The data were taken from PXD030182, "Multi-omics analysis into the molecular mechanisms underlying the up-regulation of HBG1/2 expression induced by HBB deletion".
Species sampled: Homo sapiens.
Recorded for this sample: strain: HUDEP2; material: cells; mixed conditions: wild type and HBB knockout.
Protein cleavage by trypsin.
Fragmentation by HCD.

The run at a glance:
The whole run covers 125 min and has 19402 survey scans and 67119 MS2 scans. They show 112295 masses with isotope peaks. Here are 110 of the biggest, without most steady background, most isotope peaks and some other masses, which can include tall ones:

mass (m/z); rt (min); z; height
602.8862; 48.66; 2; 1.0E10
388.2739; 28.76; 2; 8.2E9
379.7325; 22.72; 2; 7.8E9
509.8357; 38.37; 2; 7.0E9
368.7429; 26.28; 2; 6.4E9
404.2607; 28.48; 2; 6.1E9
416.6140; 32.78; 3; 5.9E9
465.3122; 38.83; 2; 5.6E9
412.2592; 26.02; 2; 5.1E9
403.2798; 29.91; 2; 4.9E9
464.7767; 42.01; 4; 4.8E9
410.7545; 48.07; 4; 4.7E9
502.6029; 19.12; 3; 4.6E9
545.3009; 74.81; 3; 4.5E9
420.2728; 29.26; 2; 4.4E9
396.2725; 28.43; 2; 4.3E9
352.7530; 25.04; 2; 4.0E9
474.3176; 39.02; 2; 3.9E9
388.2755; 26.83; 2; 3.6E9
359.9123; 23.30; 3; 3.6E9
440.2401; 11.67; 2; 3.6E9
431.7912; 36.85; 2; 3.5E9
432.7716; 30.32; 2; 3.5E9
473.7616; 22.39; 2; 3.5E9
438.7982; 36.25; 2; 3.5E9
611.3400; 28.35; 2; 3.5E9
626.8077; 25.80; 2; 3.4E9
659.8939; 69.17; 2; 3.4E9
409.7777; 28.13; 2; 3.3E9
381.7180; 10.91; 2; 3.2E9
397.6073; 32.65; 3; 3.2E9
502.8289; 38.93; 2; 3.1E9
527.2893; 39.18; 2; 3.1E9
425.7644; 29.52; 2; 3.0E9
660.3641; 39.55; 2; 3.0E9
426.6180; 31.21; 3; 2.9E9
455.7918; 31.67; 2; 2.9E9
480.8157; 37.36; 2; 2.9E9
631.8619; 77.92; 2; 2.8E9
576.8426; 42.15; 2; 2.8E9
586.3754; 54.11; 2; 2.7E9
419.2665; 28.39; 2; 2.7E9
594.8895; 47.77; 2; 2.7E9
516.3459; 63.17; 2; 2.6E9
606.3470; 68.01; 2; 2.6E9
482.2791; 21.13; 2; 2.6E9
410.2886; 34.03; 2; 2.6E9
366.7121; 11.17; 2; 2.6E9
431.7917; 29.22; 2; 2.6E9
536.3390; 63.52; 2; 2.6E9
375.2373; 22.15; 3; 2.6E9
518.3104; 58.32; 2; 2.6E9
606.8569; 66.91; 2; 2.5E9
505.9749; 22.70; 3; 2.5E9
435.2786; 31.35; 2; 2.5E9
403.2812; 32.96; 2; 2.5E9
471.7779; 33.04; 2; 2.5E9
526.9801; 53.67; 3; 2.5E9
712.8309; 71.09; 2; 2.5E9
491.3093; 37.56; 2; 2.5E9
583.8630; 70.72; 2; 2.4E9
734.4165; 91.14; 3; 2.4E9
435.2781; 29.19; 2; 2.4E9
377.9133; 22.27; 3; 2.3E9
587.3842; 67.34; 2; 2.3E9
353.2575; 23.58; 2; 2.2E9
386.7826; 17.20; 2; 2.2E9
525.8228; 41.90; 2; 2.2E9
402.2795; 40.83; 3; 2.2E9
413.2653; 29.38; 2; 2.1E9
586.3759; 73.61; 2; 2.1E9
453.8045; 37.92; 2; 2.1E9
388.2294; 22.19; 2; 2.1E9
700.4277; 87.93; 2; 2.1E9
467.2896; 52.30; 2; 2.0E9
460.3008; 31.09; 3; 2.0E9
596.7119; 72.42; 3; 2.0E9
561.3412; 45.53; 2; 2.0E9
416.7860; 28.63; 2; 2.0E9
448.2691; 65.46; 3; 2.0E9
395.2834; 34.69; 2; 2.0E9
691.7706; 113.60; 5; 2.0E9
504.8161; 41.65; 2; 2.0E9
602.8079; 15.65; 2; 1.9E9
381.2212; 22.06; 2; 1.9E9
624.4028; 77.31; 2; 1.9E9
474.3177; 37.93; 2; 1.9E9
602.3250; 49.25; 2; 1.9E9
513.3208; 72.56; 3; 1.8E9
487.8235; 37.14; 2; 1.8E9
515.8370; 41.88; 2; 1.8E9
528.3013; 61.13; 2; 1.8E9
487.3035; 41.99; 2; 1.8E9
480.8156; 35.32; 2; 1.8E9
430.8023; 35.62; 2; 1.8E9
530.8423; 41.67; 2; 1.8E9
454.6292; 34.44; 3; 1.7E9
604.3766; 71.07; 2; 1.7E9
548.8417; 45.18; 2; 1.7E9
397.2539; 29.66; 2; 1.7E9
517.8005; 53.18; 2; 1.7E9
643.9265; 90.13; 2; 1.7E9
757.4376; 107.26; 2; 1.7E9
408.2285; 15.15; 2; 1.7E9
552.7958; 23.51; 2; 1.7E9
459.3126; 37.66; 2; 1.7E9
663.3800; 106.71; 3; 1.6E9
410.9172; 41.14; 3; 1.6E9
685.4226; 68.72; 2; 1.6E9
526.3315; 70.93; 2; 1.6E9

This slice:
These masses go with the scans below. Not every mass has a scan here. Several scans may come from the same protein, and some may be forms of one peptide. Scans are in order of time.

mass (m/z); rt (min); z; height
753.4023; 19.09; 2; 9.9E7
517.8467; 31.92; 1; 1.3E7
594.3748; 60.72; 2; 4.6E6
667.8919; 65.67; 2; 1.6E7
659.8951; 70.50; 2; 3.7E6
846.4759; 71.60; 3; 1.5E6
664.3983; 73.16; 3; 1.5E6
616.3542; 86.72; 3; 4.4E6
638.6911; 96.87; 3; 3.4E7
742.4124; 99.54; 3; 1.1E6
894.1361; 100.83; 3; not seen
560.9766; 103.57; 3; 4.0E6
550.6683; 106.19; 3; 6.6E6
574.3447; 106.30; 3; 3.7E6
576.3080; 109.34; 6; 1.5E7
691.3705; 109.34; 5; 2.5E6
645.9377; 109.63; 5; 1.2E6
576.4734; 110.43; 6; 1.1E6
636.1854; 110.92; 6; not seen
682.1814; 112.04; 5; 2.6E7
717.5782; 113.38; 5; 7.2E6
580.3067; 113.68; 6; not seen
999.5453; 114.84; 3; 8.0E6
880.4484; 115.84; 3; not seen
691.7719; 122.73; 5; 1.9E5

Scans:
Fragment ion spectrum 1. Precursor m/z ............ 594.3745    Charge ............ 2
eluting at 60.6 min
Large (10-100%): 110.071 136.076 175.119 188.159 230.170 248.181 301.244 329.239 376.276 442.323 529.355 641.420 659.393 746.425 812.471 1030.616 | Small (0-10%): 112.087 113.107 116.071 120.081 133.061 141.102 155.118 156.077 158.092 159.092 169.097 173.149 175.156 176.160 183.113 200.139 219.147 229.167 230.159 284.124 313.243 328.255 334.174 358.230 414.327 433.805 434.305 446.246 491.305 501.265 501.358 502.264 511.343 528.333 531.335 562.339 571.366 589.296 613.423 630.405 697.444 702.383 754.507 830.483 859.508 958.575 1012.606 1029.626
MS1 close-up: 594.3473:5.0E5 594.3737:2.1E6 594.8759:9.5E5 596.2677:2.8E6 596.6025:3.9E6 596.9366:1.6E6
Proposed sequence: [TMT6plex]-VLSPADK[TMT6plex], 0.99
Annotated peaks: 230.170 whole tag, 284.124 int. PAD, 301.244 a1, 329.239 b1, 376.276 y1, 414.327 a2, 442.323 b2, 491.305 y2, 501.358 a3, 511.343 b3-H2O, 529.355 b3, 562.339 y3, 659.393 y4, 697.444 b5, 746.425 y5, 812.471 b6, 859.508 y6

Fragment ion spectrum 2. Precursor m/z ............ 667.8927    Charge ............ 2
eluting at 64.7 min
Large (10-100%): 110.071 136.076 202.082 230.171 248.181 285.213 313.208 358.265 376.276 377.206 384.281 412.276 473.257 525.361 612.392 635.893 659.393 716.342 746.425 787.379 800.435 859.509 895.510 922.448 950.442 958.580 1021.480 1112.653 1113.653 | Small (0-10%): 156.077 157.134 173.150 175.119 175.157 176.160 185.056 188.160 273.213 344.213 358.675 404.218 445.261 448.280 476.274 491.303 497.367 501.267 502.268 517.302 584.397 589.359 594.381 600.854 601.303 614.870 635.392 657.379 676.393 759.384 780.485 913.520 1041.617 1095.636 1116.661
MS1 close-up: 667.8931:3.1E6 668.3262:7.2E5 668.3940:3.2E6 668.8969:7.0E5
Relative to scan 1, this peptide measures about 147.04 Da heavier. The peaks in common include scan 1's y1, y2, y4, y5 and y6. Shifted by that mass: scan 1's b1 to 476.274 (b2 here), b2 to 589.359 (b3 here), b3 to 676.393 (b4 here).
Proposed sequence: [TMT6plex]-M[Oxidation]VLSPADK[TMT6plex], 0.99
Annotated peaks: 230.171 whole tag, 358.265 y1-H2O, 376.276 y1, 377.206 b1, 412.276 b2-CH4SO, 448.280 a2, 476.274 b2, 491.303 y2, 525.361 b3-CH4SO, 589.359 b3, 612.392 b4-CH4SO, 635.893 precursor-CH4SO++, 659.393 y4, 676.393 b4, 746.425 y5, 780.485 b6-CH4SO, 859.509 y6, 895.510 b7-CH4SO, 958.580 y7

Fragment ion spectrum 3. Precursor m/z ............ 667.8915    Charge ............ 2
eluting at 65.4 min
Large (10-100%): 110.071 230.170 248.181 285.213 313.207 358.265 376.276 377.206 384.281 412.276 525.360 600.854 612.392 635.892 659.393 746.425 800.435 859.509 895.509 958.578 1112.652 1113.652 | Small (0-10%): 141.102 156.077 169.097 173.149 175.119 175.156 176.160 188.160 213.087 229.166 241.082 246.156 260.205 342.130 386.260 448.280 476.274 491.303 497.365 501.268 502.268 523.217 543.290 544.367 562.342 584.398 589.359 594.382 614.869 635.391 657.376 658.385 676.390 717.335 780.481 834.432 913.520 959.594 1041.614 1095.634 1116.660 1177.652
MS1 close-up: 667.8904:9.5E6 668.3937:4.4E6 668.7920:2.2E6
Same precursor as scan 2. Recurring here: that scan's b3, b4, y1, y2, y4, y5, y6 and y7.
Proposed sequence: [TMT6plex]-M[Oxidation]VLSPADK[TMT6plex], 0.99
Annotated peaks: 230.170 whole tag, 358.265 y1-H2O, 376.276 y1, 377.206 b1, 412.276 b2-CH4SO, 448.280 a2, 476.274 b2, 491.303 y2, 525.360 b3-CH4SO, 562.342 y3, 589.359 b3, 612.392 b4-CH4SO, 635.892 precursor-CH4SO++, 658.385 b4-H2O, 659.393 y4, 676.390 b4, 746.425 y5, 780.481 b6-CH4SO, 859.509 y6, 895.509 b7-CH4SO, 958.578 y7

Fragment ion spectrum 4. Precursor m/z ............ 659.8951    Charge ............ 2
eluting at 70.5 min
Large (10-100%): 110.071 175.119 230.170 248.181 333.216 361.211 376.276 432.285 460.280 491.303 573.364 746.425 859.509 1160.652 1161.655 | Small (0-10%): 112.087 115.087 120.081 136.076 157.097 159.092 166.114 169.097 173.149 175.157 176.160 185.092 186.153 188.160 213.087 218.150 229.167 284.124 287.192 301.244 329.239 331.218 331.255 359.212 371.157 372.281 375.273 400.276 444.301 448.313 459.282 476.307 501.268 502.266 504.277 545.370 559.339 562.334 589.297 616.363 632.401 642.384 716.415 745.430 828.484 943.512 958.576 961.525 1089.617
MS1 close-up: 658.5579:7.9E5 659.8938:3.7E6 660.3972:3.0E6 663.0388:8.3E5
Compared with scan 3, this peptide measures about 15.99 Da lighter. The peaks in common include scan 3's y1, y2, y5, y6 and y7. Moved by the same mass: scan 3's b1 to 361.211, b2 to 460.280, b3 to 573.364.
Proposed sequence: [TMT6plex]-MVLSPADK[TMT6plex], 0.99
Annotated peaks: 157.097 int. SP-CO, 169.097 int. PA, 185.092 int. SP, 230.170 whole tag, 284.124 int. PAD, 333.216 a1, 361.211 b1, 371.157 int. SPAD, 376.276 y1, 432.285 a2, 460.280 b2, 491.303 y2, 545.370 a3, 573.364 b3, 642.384 b4-H2O, 746.425 y5, 828.484 b6, 859.509 y6, 943.512 b7, 958.576 y7

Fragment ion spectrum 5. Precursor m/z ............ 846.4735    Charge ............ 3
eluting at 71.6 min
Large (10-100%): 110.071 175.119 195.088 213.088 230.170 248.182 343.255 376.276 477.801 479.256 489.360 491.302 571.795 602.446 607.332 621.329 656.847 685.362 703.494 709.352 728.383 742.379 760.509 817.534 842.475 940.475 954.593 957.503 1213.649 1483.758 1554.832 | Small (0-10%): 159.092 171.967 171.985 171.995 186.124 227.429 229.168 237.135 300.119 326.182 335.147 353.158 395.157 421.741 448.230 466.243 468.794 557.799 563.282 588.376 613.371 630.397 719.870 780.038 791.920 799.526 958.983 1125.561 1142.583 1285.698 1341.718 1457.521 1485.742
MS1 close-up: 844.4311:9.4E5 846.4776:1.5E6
Proposed sequence: not identified
Some peaks fit a peptide that may have been co-isolated: [TMT6plex]-IMRPDDANVAGNVHGGTILK[TMT6plex], 3+, precursor 846.14. Ions: 376.276 y1, 489.360 y2, 602.446 y3, 630.397 b3, 703.494 y4, 760.509 y5, 817.534 y6, 842.475 b5, 954.593 y7, 957.503 b6, 1142.583 b8, 1483.758 b12

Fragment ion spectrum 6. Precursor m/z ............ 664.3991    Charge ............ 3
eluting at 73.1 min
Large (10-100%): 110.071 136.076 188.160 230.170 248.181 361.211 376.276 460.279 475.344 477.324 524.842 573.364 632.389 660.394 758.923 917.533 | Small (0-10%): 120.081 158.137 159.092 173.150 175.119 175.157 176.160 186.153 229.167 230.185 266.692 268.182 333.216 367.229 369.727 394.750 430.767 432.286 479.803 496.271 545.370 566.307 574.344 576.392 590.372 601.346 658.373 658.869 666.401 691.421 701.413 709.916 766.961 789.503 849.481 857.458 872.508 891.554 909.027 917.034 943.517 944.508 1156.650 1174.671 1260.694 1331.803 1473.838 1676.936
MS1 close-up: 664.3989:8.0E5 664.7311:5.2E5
Compared with scan 4, the neutral mass is about 672.40 Da heavier. The peaks in common include that scan's b1, b2, b3, b7 and y1.
Proposed sequence: [TMT6plex]-MVLSPADK[TMT6plex]TN[Deamidated]VK[TMT6plex], 0.99
Annotated peaks: 230.170 whole tag, 333.216 a1, 361.211 b1, 376.276 y1, 432.286 a2, 460.279 b2, 475.344 y2, 524.842 y5++, 545.370 a3, 573.364 b3, 574.344 int. DK[TMT6plex]T, 590.372 y3, 660.394 b4, 666.401 y8++, 691.421 y4, 701.413 b9++, 709.916 y9++, 758.923 b10++, 857.458 int. PADK[TMT6plex]TN[Deamidated], 943.517 b7, 1331.803 y8

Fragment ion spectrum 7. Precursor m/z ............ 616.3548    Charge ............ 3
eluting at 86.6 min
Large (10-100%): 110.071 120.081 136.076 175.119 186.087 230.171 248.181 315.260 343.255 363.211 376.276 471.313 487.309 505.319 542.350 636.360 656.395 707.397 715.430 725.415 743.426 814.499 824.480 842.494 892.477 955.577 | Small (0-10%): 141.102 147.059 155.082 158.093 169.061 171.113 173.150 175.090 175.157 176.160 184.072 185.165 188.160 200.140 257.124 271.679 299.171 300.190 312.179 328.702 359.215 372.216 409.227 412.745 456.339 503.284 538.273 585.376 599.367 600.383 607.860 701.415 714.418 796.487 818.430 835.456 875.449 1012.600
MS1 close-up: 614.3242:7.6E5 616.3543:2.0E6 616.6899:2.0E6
Proposed sequence: [TMT6plex]-LQAGGSVLGQAMEK[TMT6plex], 0.99
Annotated peaks: 158.093 int. GQ-CO, 171.113 int. LG, 186.087 int. GQ, 230.171 whole tag, 257.124 int. QAG, 299.171 int. LGQ, 300.190 int. SVL, 315.260 a1, 343.255 b1, 376.276 y1, 409.227 y5-H2O++, 471.313 b2, 487.309 y2-H2O, 503.284 y7++, 505.319 y2, 542.350 b3, 599.367 b4, 636.360 y3, 656.395 b5, 707.397 y4, 715.430 a6, 725.415 b6-H2O, 743.426 b6, 814.499 a7, 818.430 y5-NH3, 824.480 b7-H2O, 835.456 y5, 842.494 b7, 875.449 y6-NH3, 892.477 y6, 955.577 b8, 1012.600 b9

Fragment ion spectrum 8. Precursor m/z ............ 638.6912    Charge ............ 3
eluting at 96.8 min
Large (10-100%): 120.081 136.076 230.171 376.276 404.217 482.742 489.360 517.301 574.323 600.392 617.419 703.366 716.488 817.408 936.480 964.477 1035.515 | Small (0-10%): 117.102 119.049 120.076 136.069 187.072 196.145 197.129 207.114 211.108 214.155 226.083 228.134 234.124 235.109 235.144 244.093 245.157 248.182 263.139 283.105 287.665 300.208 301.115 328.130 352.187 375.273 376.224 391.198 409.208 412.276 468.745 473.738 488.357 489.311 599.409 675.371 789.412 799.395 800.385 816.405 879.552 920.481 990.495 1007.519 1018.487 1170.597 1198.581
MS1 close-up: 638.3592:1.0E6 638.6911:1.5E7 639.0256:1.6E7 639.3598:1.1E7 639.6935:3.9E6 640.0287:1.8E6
Proposed sequence: [+229.1629]-C[+71.0371]IGENFAYVQIK[+229.1629], 0.90
Annotated peaks: 120.081 F immonium, 136.076 Y immonium, 187.072 int. GE, 207.114 int. AY-CO, 226.083 int. EN-H2O, 228.134 int. VQ, 230.171 whole tag, 235.109 int. AY, 235.144 int. YV-CO, 244.093 int. EN, 263.139 int. YV, 283.105 int. GEN-H2O, 301.115 int. GEN, 376.224 a1, 376.276 y1, 391.198 int. YVQ, 404.217 b1, 489.311 a2, 489.360 y2, 517.301 b2, 574.323 b3, 599.409 y3-H2O, 600.392 y3-NH3, 617.419 y3, 675.371 a4, 703.366 b4, 716.488 y4, 789.412 a5, 799.395 b5-H2O, 800.385 b5-NH3, 817.408 b5, 879.552 y5, 936.480 a6, 964.477 b6, 1007.519 a7, 1018.487 b7-NH3, 1035.515 b7, 1198.581 b8

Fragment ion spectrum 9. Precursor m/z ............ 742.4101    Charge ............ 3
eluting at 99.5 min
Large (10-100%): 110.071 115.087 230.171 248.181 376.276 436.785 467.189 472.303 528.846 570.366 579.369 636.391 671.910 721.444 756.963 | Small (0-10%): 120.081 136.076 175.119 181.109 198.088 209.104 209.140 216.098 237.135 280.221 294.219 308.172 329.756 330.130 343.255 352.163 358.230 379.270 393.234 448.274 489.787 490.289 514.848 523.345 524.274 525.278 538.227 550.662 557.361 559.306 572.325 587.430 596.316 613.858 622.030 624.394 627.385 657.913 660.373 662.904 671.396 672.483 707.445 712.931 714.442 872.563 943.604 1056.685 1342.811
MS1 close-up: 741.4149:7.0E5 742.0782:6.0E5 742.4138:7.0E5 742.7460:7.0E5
Proposed sequence: [TMT6plex]-K[TMT6plex]VADALTNAVAHVDDMP, 0.90
Annotated peaks: 110.071 H immonium, 181.109 int. AH-CO, 198.088 int. TN-H2O, 209.104 int. AH, 209.140 int. HV-CO, 216.098 int. TN, 230.171 whole tag, 237.135 int. HV, 294.219 b1++, 308.172 int. VAH, 330.130 int. VDD, 352.163 int. HVD, 379.270 b3++, 436.785 b4++, 467.189 int. HVDD, 472.303 b5++, 528.846 b6++, 570.366 b7-H2O++, 579.369 b7++, 587.430 b1, 627.385 b8-H2O++, 636.391 b8++, 662.904 b9-H2O++, 671.910 b9++, 712.931 b10-NH3++, 721.444 b10++, 756.963 b11++, 872.563 b4, 943.604 b5, 1056.685 b6, 1342.811 b9

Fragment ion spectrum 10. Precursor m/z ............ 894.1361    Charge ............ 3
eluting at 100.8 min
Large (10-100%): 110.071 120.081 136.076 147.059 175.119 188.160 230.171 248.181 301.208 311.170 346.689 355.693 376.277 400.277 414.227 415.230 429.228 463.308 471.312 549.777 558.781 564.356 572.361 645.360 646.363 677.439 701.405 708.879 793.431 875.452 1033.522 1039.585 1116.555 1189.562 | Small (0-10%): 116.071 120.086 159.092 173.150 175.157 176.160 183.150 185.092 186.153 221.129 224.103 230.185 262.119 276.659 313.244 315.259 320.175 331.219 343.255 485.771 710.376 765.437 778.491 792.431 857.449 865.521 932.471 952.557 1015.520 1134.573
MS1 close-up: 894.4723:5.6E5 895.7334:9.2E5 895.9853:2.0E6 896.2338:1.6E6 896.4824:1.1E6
Proposed sequence: [+229.1629]-AVATEC[+71.0371]GTTFFNVSSSTLTSK[+229.1629], 0.90
Annotated peaks: 120.081 F immonium, 230.171 whole tag, 301.208 b1, 376.277 y1, 400.277 b2, 463.308 y2, 471.312 b3, 564.356 y3, 572.361 b4, 677.439 y4, 701.405 b5, 778.491 y5, 857.449 b6-H2O, 865.521 y6, 875.452 b6, 932.471 b7, 952.557 y7, 1015.520 b8-H2O, 1033.522 b8, 1039.585 y8, 1116.555 b9-H2O, 1134.573 b9

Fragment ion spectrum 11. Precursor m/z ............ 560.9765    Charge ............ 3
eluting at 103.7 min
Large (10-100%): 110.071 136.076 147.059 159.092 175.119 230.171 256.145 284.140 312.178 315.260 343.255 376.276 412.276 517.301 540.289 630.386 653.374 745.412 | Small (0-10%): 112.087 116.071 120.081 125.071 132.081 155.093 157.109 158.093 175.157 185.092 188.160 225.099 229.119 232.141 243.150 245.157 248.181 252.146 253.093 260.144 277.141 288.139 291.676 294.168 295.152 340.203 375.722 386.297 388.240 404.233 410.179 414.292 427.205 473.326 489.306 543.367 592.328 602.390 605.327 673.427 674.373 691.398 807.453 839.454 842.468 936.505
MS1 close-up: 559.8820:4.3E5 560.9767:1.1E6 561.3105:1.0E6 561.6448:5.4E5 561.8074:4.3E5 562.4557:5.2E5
Proposed sequence: [+229.1629]-IC[+71.0371]IDPWLLDHR, 0.90
Annotated peaks: 110.071 H immonium, 112.087 R-NH3 immonium, 157.109 y1-H2O, 158.093 y1-NH3, 159.092 W immonium, 175.119 y1, 225.099 int. DH-CO, 229.119 int. ID, 230.171 whole tag, 253.093 int. DH, 256.145 int. PW-CO, 260.144 int. C[+71.0371]I-CO, 284.140 int. PW, 288.139 int. C[+71.0371]I, 294.168 y2-H2O, 295.152 y2-NH3, 312.178 y2, 315.260 a1, 343.255 b1, 410.179 y3-NH3, 427.205 y3, 489.306 a2, 517.301 b2, 540.289 y4, 602.390 a3, 630.386 b3, 653.374 y5, 745.412 b4, 839.454 y6, 842.468 b5, 936.505 y7

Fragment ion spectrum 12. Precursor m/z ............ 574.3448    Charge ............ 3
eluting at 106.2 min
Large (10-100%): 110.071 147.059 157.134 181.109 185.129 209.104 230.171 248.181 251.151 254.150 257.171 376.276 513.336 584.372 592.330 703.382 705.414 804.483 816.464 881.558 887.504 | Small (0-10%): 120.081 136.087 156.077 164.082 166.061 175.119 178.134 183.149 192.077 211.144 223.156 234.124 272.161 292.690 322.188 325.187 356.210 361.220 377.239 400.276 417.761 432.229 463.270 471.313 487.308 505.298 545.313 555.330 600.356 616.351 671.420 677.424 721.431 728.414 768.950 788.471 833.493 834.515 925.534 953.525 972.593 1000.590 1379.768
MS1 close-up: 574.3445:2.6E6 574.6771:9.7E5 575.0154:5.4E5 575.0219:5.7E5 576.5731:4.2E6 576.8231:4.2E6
Proposed sequence: [TMT6plex]-ALSALSDLHAHK[TMT6plex], 0.50; else another sequence or form, 0.50
Annotated peaks: 110.071 H immonium, 230.171 whole tag, 254.150 int. LSA-H2O, 257.171 y2++, 272.161 int. LSA, 292.690 y3++, 322.188 int. LHA, 361.220 y4++, 376.276 y1, 417.761 y5++, 513.336 y2, 584.372 y3, 721.431 y4, 834.515 y5, 887.504 b7, 972.593 a8, 1000.590 b8

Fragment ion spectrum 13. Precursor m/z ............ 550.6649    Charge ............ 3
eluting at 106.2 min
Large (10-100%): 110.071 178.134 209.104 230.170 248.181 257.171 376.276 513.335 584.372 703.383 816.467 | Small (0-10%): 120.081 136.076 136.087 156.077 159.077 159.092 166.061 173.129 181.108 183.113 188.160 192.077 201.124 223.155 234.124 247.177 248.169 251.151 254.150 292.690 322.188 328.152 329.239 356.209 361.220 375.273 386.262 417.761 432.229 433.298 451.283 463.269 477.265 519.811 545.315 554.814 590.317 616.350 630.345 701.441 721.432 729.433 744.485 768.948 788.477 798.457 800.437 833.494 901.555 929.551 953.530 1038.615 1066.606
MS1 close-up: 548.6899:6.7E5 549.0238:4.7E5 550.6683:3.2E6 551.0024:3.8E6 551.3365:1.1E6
Proposed sequence: [TMT6plex]-LSALSDLHAHK[TMT6plex], 0.99
Annotated peaks: 110.071 H immonium, 159.077 int. SA, 173.129 int. LS-CO, 181.108 int. HA-CO, 183.113 int. LS-H2O, 201.124 int. LS, 209.104 int. HA, 223.155 int. LH-CO, 230.170 whole tag, 251.151 int. LH, 257.171 y2++, 292.690 y3++, 322.188 int. LHA, 361.220 y4++, 376.276 y1, 417.761 y5++, 513.335 y2, 584.372 y3, 701.441 b5, 721.432 y4, 788.477 a6, 798.457 b6-H2O, 816.467 b6, 901.555 a7, 929.551 b7, 1038.615 a8, 1066.606 b8

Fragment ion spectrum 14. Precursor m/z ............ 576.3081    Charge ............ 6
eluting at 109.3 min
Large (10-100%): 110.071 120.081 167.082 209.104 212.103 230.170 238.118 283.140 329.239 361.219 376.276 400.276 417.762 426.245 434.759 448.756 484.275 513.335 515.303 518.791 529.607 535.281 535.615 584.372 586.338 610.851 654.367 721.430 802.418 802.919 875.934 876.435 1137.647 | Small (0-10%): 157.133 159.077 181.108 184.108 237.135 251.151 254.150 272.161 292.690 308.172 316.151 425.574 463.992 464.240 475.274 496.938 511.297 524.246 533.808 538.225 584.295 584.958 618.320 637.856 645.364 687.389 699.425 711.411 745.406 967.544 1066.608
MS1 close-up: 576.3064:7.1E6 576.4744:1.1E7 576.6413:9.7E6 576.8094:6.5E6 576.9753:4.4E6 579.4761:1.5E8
Compared with scan 13, the neutral mass is about 1802.83 Da heavier. The peaks in common include scan 13's y1, y2, y3, y3++, y4, y4++ and y5++.
Proposed sequence: [TMT6plex]-VADALT[Dehydrated]NAVAHVDDM[Oxidation]PNALSALSDLHAHK[TMT6plex], 0.85; else another sequence or form, 0.15
Annotated peaks: 110.071 H immonium, 159.077 int. SA, 181.108 int. AH-CO, 184.108 int. PN-CO, 209.104 int. AH, 212.103 int. PN, 230.170 whole tag, 237.135 int. HV, 251.151 int. LH, 254.150 int. ALS-H2O, 272.161 int. ALS, 283.140 int. PNA, 292.690 y3++, 308.172 int. VAH, 316.151 int. LSD, 329.239 b1, 361.219 y4++, 376.276 y1, 400.276 b2, 417.762 y5++, 475.274 y6++, 513.335 y2, 515.303 b3, 518.791 y7++, 584.372 y3, 586.338 b4, 610.851 y9++, 637.856 b11++, 645.364 y10-H2O++, 654.367 y10++, 687.389 b12++, 699.425 b5, 721.430 y4, 802.418 b14++, 802.919 b14++ isotope, 875.934 b15++, 876.435 b15++ isotope, 967.544 b8, 1066.608 b9, 1137.647 b10

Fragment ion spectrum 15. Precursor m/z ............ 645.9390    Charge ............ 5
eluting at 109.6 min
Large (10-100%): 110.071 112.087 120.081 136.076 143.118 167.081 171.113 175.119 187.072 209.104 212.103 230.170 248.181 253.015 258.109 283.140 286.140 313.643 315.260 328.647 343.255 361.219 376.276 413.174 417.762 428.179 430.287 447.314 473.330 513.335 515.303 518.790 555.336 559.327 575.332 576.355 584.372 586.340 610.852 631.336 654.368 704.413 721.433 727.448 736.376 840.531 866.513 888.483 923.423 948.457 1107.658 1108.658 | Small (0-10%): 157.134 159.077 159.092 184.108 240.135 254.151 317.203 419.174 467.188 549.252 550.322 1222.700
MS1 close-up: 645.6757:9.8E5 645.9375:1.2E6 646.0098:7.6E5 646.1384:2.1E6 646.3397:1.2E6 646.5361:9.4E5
Compared with scan 13, this peptide measures about 1575.69 Da heavier. Shared peaks include scan 13's y1, y2, y3, y4, y4++ and y5++.
Proposed sequence: VADALTNAVAHVDDMPNALSALSDLHAHK[TMT6plex], 0.90
Annotated peaks: 110.071 H immonium, 143.118 a2, 171.113 b2, 230.170 whole tag, 258.109 int. ADA, 283.140 int. PNA, 286.140 b3, 361.219 y4++, 376.276 y1, 417.762 y5++, 467.188 int. HVDD, 513.335 y2, 518.790 y7++, 575.332 y8++, 584.372 y3, 610.852 y9++, 654.368 y10++, 721.433 y4

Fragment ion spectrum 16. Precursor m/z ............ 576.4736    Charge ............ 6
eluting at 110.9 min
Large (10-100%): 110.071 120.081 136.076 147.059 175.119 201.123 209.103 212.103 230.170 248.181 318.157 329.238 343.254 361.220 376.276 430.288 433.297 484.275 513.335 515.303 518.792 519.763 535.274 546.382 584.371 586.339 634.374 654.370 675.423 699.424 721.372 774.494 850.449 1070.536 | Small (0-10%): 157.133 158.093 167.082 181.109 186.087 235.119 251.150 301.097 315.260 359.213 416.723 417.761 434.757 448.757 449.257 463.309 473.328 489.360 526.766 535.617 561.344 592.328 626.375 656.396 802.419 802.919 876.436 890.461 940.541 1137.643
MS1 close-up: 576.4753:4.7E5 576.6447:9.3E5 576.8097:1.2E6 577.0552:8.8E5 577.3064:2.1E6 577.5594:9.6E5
Proposed sequence: [TMT6plex]-VADALTN[Ammonia-loss]AVAHVDDM[Oxidation]PNALSALSDLHAHK[TMT6plex], 0.30; else [TMT6plex]-VADALTNAVAHVDDM[Oxidation]PN[Ammonia-loss]ALSALSDLHAHK[TMT6plex], 0.05; else another sequence or form, 0.65
Too few site-determining ions to place the modification firmly.
Annotated peaks under the best match: 110.071 H immonium, 230.170 whole tag, 329.238 b1, 361.220 y4++, 376.276 y1, 417.761 y5++, 513.335 y2, 515.303 b3, 518.792 y7++, 584.371 y3, 586.339 b4, 654.370 y10++, 699.424 b5, 802.919 b14++, 876.436 b15++

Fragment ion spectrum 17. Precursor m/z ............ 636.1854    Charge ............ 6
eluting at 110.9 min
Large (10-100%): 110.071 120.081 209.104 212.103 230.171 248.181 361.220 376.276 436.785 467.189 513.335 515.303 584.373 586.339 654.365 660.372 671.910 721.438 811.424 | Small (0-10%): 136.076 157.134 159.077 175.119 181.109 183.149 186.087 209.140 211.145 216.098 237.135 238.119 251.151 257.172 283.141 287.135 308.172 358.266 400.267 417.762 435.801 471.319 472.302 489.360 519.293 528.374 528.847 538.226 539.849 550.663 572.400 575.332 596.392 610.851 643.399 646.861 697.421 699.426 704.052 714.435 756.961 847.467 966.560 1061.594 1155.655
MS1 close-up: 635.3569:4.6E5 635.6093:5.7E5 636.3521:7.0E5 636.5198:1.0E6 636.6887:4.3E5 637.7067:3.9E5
Against scan 15, the neutral mass is about 586.41 Da heavier. Shared peaks include that scan's y2, y3, y4, y4++, y5++, y8++, y9++ and y10++.
Proposed sequence: [TMT6plex]-K[TMT6plex]VADALTNAVAHVDDMPNALSALSDLHAHK[TMT6plex], 0.98
Annotated peaks: 110.071 H immonium, 159.077 int. SA, 181.109 int. AH-CO, 186.087 int. NA, 209.104 int. AH, 209.140 int. HV-CO, 212.103 int. PN, 216.098 int. TN, 230.171 whole tag, 237.135 int. HV, 251.151 int. LH, 257.172 y2++, 283.141 int. PNA, 287.135 int. TNA, 308.172 int. VAH, 358.266 y1-H2O, 361.220 y4++, 376.276 y1, 417.762 y5++, 436.785 b4++, 467.189 int. HVDD, 472.302 b5++, 513.335 y2, 528.847 b6++, 550.663 b12+++, 575.332 y8++, 584.373 y3, 610.851 y9++, 654.365 y10++, 660.372 b15+++, 671.910 b9++, 704.052 b16+++, 721.438 y4, 756.961 b11++

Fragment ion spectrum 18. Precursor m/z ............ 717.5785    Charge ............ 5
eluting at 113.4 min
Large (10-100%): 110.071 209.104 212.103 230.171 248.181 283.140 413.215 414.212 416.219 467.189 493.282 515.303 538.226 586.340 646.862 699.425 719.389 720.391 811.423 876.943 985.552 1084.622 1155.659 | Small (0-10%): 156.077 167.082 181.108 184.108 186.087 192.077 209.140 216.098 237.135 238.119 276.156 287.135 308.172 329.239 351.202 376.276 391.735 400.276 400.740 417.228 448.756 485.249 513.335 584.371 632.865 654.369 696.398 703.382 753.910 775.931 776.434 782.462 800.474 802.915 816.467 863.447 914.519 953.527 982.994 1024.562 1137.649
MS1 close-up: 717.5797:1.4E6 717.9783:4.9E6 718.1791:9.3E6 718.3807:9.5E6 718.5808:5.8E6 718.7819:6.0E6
Relative to scan 14, the neutral mass is about 131.05 Da heavier. Recurring here: scan 14's b1, b2, b3, b4 and b5.
Proposed sequence: [TMT6plex]-VADALTNAVAHVDDM[Oxidation]PNALSALSDLHAHK[TMT6plex]L, 0.75; else [TMT6plex]-VADALTNAVAHVDDMP[Oxidation]NALSALSDLHAHK[TMT6plex]L, 0.05; else another sequence or form, 0.20
Too few site-determining ions to place the modification firmly.
Annotated peaks under the best match: 110.071 H immonium, 181.108 int. AH-CO, 184.108 int. PN-CO, 186.087 int. NA, 209.104 int. AH, 209.140 int. HV-CO, 212.103 int. PN, 216.098 int. TN, 230.171 whole tag, 237.135 int. HV, 283.140 int. PNA, 287.135 int. TNA, 308.172 int. VAH, 329.239 b1, 400.276 b2, 467.189 int. HVDD, 515.303 b3, 586.340 b4, 646.862 b11++, 696.398 b12++, 699.425 b5, 753.910 b13++, 782.462 b6-H2O, 800.474 b6, 802.915 b14-NH3++, 811.423 b14++, 914.519 b7, 985.552 b8, 1084.622 b9, 1137.649 b10-H2O, 1155.659 b10

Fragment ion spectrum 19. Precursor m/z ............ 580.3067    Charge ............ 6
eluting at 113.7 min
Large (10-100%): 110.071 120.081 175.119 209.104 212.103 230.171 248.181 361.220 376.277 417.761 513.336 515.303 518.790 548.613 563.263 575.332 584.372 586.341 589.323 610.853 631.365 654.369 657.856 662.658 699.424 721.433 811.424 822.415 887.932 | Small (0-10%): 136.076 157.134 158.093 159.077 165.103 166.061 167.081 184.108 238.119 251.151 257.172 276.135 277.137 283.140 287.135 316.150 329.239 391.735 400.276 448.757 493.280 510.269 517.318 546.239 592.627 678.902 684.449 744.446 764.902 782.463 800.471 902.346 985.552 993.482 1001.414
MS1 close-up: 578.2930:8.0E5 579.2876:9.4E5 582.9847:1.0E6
Relative to scan 15, this peptide measures about 251.14 Da heavier. Recurring here: that scan's y3, y4, y4++, y5++, y7++, y8++, y9++ and y10++.
Proposed sequence: [TMT6plex]-VADALTNAVAHVDDMPNALSALSDLHAHK[TMT6plex] with a sodium ion in place of a proton (+21.982 Da) (unlocalised), 0.90
Annotated peaks: 110.071 H immonium, 159.077 int. SA, 184.108 int. PN-CO, 209.104 int. AH, 212.103 int. PN, 230.171 whole tag, 251.151 int. LH, 257.172 y2++, 283.140 int. PNA, 287.135 int. TNA, 316.150 int. LSD, 329.239 b1, 361.220 y4++, 376.277 y1, 400.276 b2, 417.761 y5++, 513.336 y2, 515.303 b3, 518.790 y7++, 575.332 y8++, 584.372 y3, 586.341 b4, 610.853 y9++, 654.369 y10++, 699.424 b5, 721.433 y4, 764.902 b13++, 782.463 b6-H2O, 800.471 b6, 822.415 b14++, 887.932 b15++, 985.552 b8, 993.482 b17++

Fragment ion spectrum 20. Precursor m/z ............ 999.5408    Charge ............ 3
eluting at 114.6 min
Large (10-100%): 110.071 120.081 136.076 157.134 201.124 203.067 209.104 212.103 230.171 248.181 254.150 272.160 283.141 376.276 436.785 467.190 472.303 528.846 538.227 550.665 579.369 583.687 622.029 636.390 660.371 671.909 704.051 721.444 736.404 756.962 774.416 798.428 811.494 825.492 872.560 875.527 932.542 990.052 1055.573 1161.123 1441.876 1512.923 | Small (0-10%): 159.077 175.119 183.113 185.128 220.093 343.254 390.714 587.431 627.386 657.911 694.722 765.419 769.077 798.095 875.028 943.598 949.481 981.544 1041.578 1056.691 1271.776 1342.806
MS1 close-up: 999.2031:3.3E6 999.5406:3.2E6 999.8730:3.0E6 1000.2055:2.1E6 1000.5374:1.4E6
Against scan 9, the neutral mass is about 771.39 Da heavier. Recurring here: scan 9's b6, b6++, b7++, b8++, b9, b9++, b10++ and b11++.
Proposed sequence: [TMT6plex]-K[TMT6plex]VADALTNAVAHVDDMPNALSALSD, 0.90
Annotated peaks: 110.071 H immonium, 157.134 int. AL-CO, 159.077 int. SA, 183.113 int. LS-H2O, 185.128 int. AL, 201.124 int. LS, 203.067 y2-H2O, 209.104 int. AH, 212.103 int. PN, 230.171 whole tag, 254.150 int. ALS-H2O, 272.160 int. ALS, 283.141 int. PNA, 436.785 b4++, 467.190 int. HVDD, 472.303 b5++, 528.846 b6++, 579.369 b7++, 587.431 b1, 627.386 b8-H2O++, 636.390 b8++, 671.909 b9++, 721.444 b10++, 756.962 b11++, 825.492 b12++, 872.560 b4, 875.028 b13++, 875.527 b13++ isotope, 932.542 b14++, 943.598 b5, 981.544 b15-NH3++, 990.052 b15++, 1055.573 b16++, 1056.691 b6, 1161.123 b18++, 1271.776 b8, 1342.806 b9, 1441.876 b10, 1512.923 b11

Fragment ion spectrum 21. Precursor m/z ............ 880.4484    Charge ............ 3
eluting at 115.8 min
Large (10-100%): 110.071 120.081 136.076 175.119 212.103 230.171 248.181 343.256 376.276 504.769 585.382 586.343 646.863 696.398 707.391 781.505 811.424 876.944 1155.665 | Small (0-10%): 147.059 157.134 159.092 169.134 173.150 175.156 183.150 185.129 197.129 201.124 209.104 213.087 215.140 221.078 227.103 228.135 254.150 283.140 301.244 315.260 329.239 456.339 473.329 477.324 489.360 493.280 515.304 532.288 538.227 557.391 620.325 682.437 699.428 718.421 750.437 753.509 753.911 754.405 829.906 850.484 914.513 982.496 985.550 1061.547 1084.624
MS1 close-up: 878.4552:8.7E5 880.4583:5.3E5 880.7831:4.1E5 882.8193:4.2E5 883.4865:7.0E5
Compared with scan 20, the neutral mass is about 357.28 Da lighter. Moved by the same mass, divided by the ion's charge: scan 20's b6 to 699.428 (b5 here), b8 to 914.513 (b7 here), b9 to 985.550 (b8 here), b11 to 1155.665 (b10 here), b12++ to 646.863 (b11++ here).
Proposed sequence: [TMT6plex]-VADALTNAVAHVDDMPNALSALSD, 0.99
Annotated peaks: 110.071 H immonium, 221.078 y2, 230.171 whole tag, 283.140 int. PNA, 301.244 a1, 329.239 b1, 515.304 b3, 586.343 b4, 646.863 b11++, 696.398 b12++, 699.428 b5, 753.911 b13++, 754.405 b13++ isotope, 811.424 b14++, 876.944 b15++, 914.513 b7, 982.496 b17++, 985.550 b8, 1084.624 b9, 1155.665 b10

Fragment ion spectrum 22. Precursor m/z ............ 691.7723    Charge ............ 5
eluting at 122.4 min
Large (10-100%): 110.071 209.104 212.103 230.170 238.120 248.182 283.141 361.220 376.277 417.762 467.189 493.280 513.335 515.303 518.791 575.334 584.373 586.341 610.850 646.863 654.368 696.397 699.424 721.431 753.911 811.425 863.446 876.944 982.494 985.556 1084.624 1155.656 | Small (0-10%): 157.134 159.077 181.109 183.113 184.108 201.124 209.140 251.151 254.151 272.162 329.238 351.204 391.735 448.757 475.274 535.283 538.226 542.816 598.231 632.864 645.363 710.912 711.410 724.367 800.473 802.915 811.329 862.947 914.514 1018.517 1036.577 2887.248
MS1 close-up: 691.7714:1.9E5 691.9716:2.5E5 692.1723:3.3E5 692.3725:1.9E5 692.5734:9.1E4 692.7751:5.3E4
Relative to scan 15, the neutral mass is about 229.17 Da heavier. Recurring here: scan 15's y3, y4, y4++, y5++, y7++, y8++, y9++ and y10++. Shifted by that mass: scan 15's b3 to 515.303.
Proposed sequence: [TMT6plex]-VADALTNAVAHVDDMPNALSALSDLHAHK[TMT6plex], 0.99
Annotated peaks: 110.071 H immonium, 159.077 int. SA, 181.109 int. AH-CO, 183.113 int. LS-H2O, 184.108 int. PN-CO, 201.124 int. LS, 209.104 int. AH, 212.103 int. PN, 230.170 whole tag, 251.151 int. LH, 254.151 int. ALS-H2O, 272.162 int. ALS, 283.141 int. PNA, 329.238 b1, 361.220 y4++, 376.277 y1, 417.762 y5++, 467.189 int. HVDD, 475.274 y6++, 513.335 y2, 515.303 b3, 518.791 y7++, 575.334 y8++, 584.373 y3, 586.341 b4, 610.850 y9++, 645.363 y10-H2O++, 646.863 b11++, 654.368 y10++, 696.397 b12++, 699.424 b5, 710.912 y11++, 711.410 y11++ isotope, 721.431 y4, 753.911 b13++, 800.473 b6, 802.915 b14-NH3++, 811.425 b14++, 876.944 b15++, 914.514 b7, 982.494 b17++, 985.556 b8, 1036.577 y7, 1084.624 b9, 1155.656 b10

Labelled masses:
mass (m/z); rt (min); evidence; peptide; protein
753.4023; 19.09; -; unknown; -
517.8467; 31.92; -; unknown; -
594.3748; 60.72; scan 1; [TMT6plex]-VLSPADK[TMT6plex]; HBA1 (or a close relative)
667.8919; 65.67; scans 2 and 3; [TMT6plex]-M[Oxidation]VLSPADK[TMT6plex]; HBA1 (or a close relative)
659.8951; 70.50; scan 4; [TMT6plex]-MVLSPADK[TMT6plex]; HBA1 (or a close relative)
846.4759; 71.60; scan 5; unknown; -
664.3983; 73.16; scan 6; [TMT6plex]-MVLSPADK[TMT6plex]TN[Deamidated]VK[TMT6plex]; HBA1 (or a close relative)
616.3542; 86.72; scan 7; [TMT6plex]-LQAGGSVLGQAMEK[TMT6plex]; CYP51A1
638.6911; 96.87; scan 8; [+229.1629]-C[+71.0371]IGENFAYVQIK[+229.1629]; CYP51A1
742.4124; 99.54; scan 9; [TMT6plex]-K[TMT6plex]VADALTNAVAHVDDMP; HBA1 (or a close relative)
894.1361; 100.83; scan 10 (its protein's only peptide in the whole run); [+229.1629]-AVATEC[+71.0371]GTTFFNVSSSTLTSK[+229.1629]; KATNAL1 (rests on one peptide)
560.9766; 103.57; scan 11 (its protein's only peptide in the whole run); [+229.1629]-IC[+71.0371]IDPWLLDHR; RNF149 (rests on one peptide)
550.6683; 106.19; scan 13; [TMT6plex]-LSALSDLHAHK[TMT6plex]; HBA1 (or a close relative)
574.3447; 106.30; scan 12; [TMT6plex]-ALSALSDLHAHK[TMT6plex] (only a guess); HBA1 (or a close relative), if the peptide is right
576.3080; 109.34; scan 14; [TMT6plex]-VADALT[Dehydrated]NAVAHVDDM[Oxidation]PNALSALSDLHAHK[TMT6plex]; HBA1 (or a close relative)
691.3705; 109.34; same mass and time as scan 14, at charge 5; [TMT6plex]-VADALT[Dehydrated]NAVAHVDDM[Oxidation]PNALSALSDLHAHK[TMT6plex]; HBA1 (or a close relative)
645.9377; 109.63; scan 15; VADALTNAVAHVDDMPNALSALSDLHAHK[TMT6plex]; HBA1 (or a close relative)
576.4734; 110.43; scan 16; [TMT6plex]-VADALTN[Ammonia-loss]AVAHVDDM[Oxidation]PNALSALSDLHAHK[TMT6plex] (only a guess); HBA1 (or a close relative), if the peptide is right
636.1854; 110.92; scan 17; [TMT6plex]-K[TMT6plex]VADALTNAVAHVDDMPNALSALSDLHAHK[TMT6plex]; HBA1 (or a close relative)
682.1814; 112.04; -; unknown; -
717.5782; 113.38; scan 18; [TMT6plex]-VADALTNAVAHVDDM[Oxidation]PNALSALSDLHAHK[TMT6plex]L (site uncertain); HBA1 (or a close relative)
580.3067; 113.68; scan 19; [TMT6plex]-VADALTNAVAHVDDMPNALSALSDLHAHK[TMT6plex] + a sodium ion in place of a proton (+21.982 Da) (site open); HBA1 (or a close relative)
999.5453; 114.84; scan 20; [TMT6plex]-K[TMT6plex]VADALTNAVAHVDDMPNALSALSD; HBA1 (or a close relative)
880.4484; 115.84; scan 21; [TMT6plex]-VADALTNAVAHVDDMPNALSALSD; HBA1 (or a close relative)
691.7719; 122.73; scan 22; [TMT6plex]-VADALTNAVAHVDDMPNALSALSDLHAHK[TMT6plex]; HBA1 (or a close relative)

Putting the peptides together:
- Scans 1, 2, 3, 4, 6, 9, 13, 14, 15, 17, 18, 19, 20, 21 and 22: 10 peptides of Hemoglobin subunit alpha (HBA1, P69905). These scans cover residues 1-12 and 62-92 of its 142 residues. Scans 12 and 16 may belong here too.
- Scans 7 and 8: 2 peptides of Lanosterol 14-alpha demethylase (CYP51A1, Q16850). These scans cover residues 13-26 and 455-466 of its 509 residues.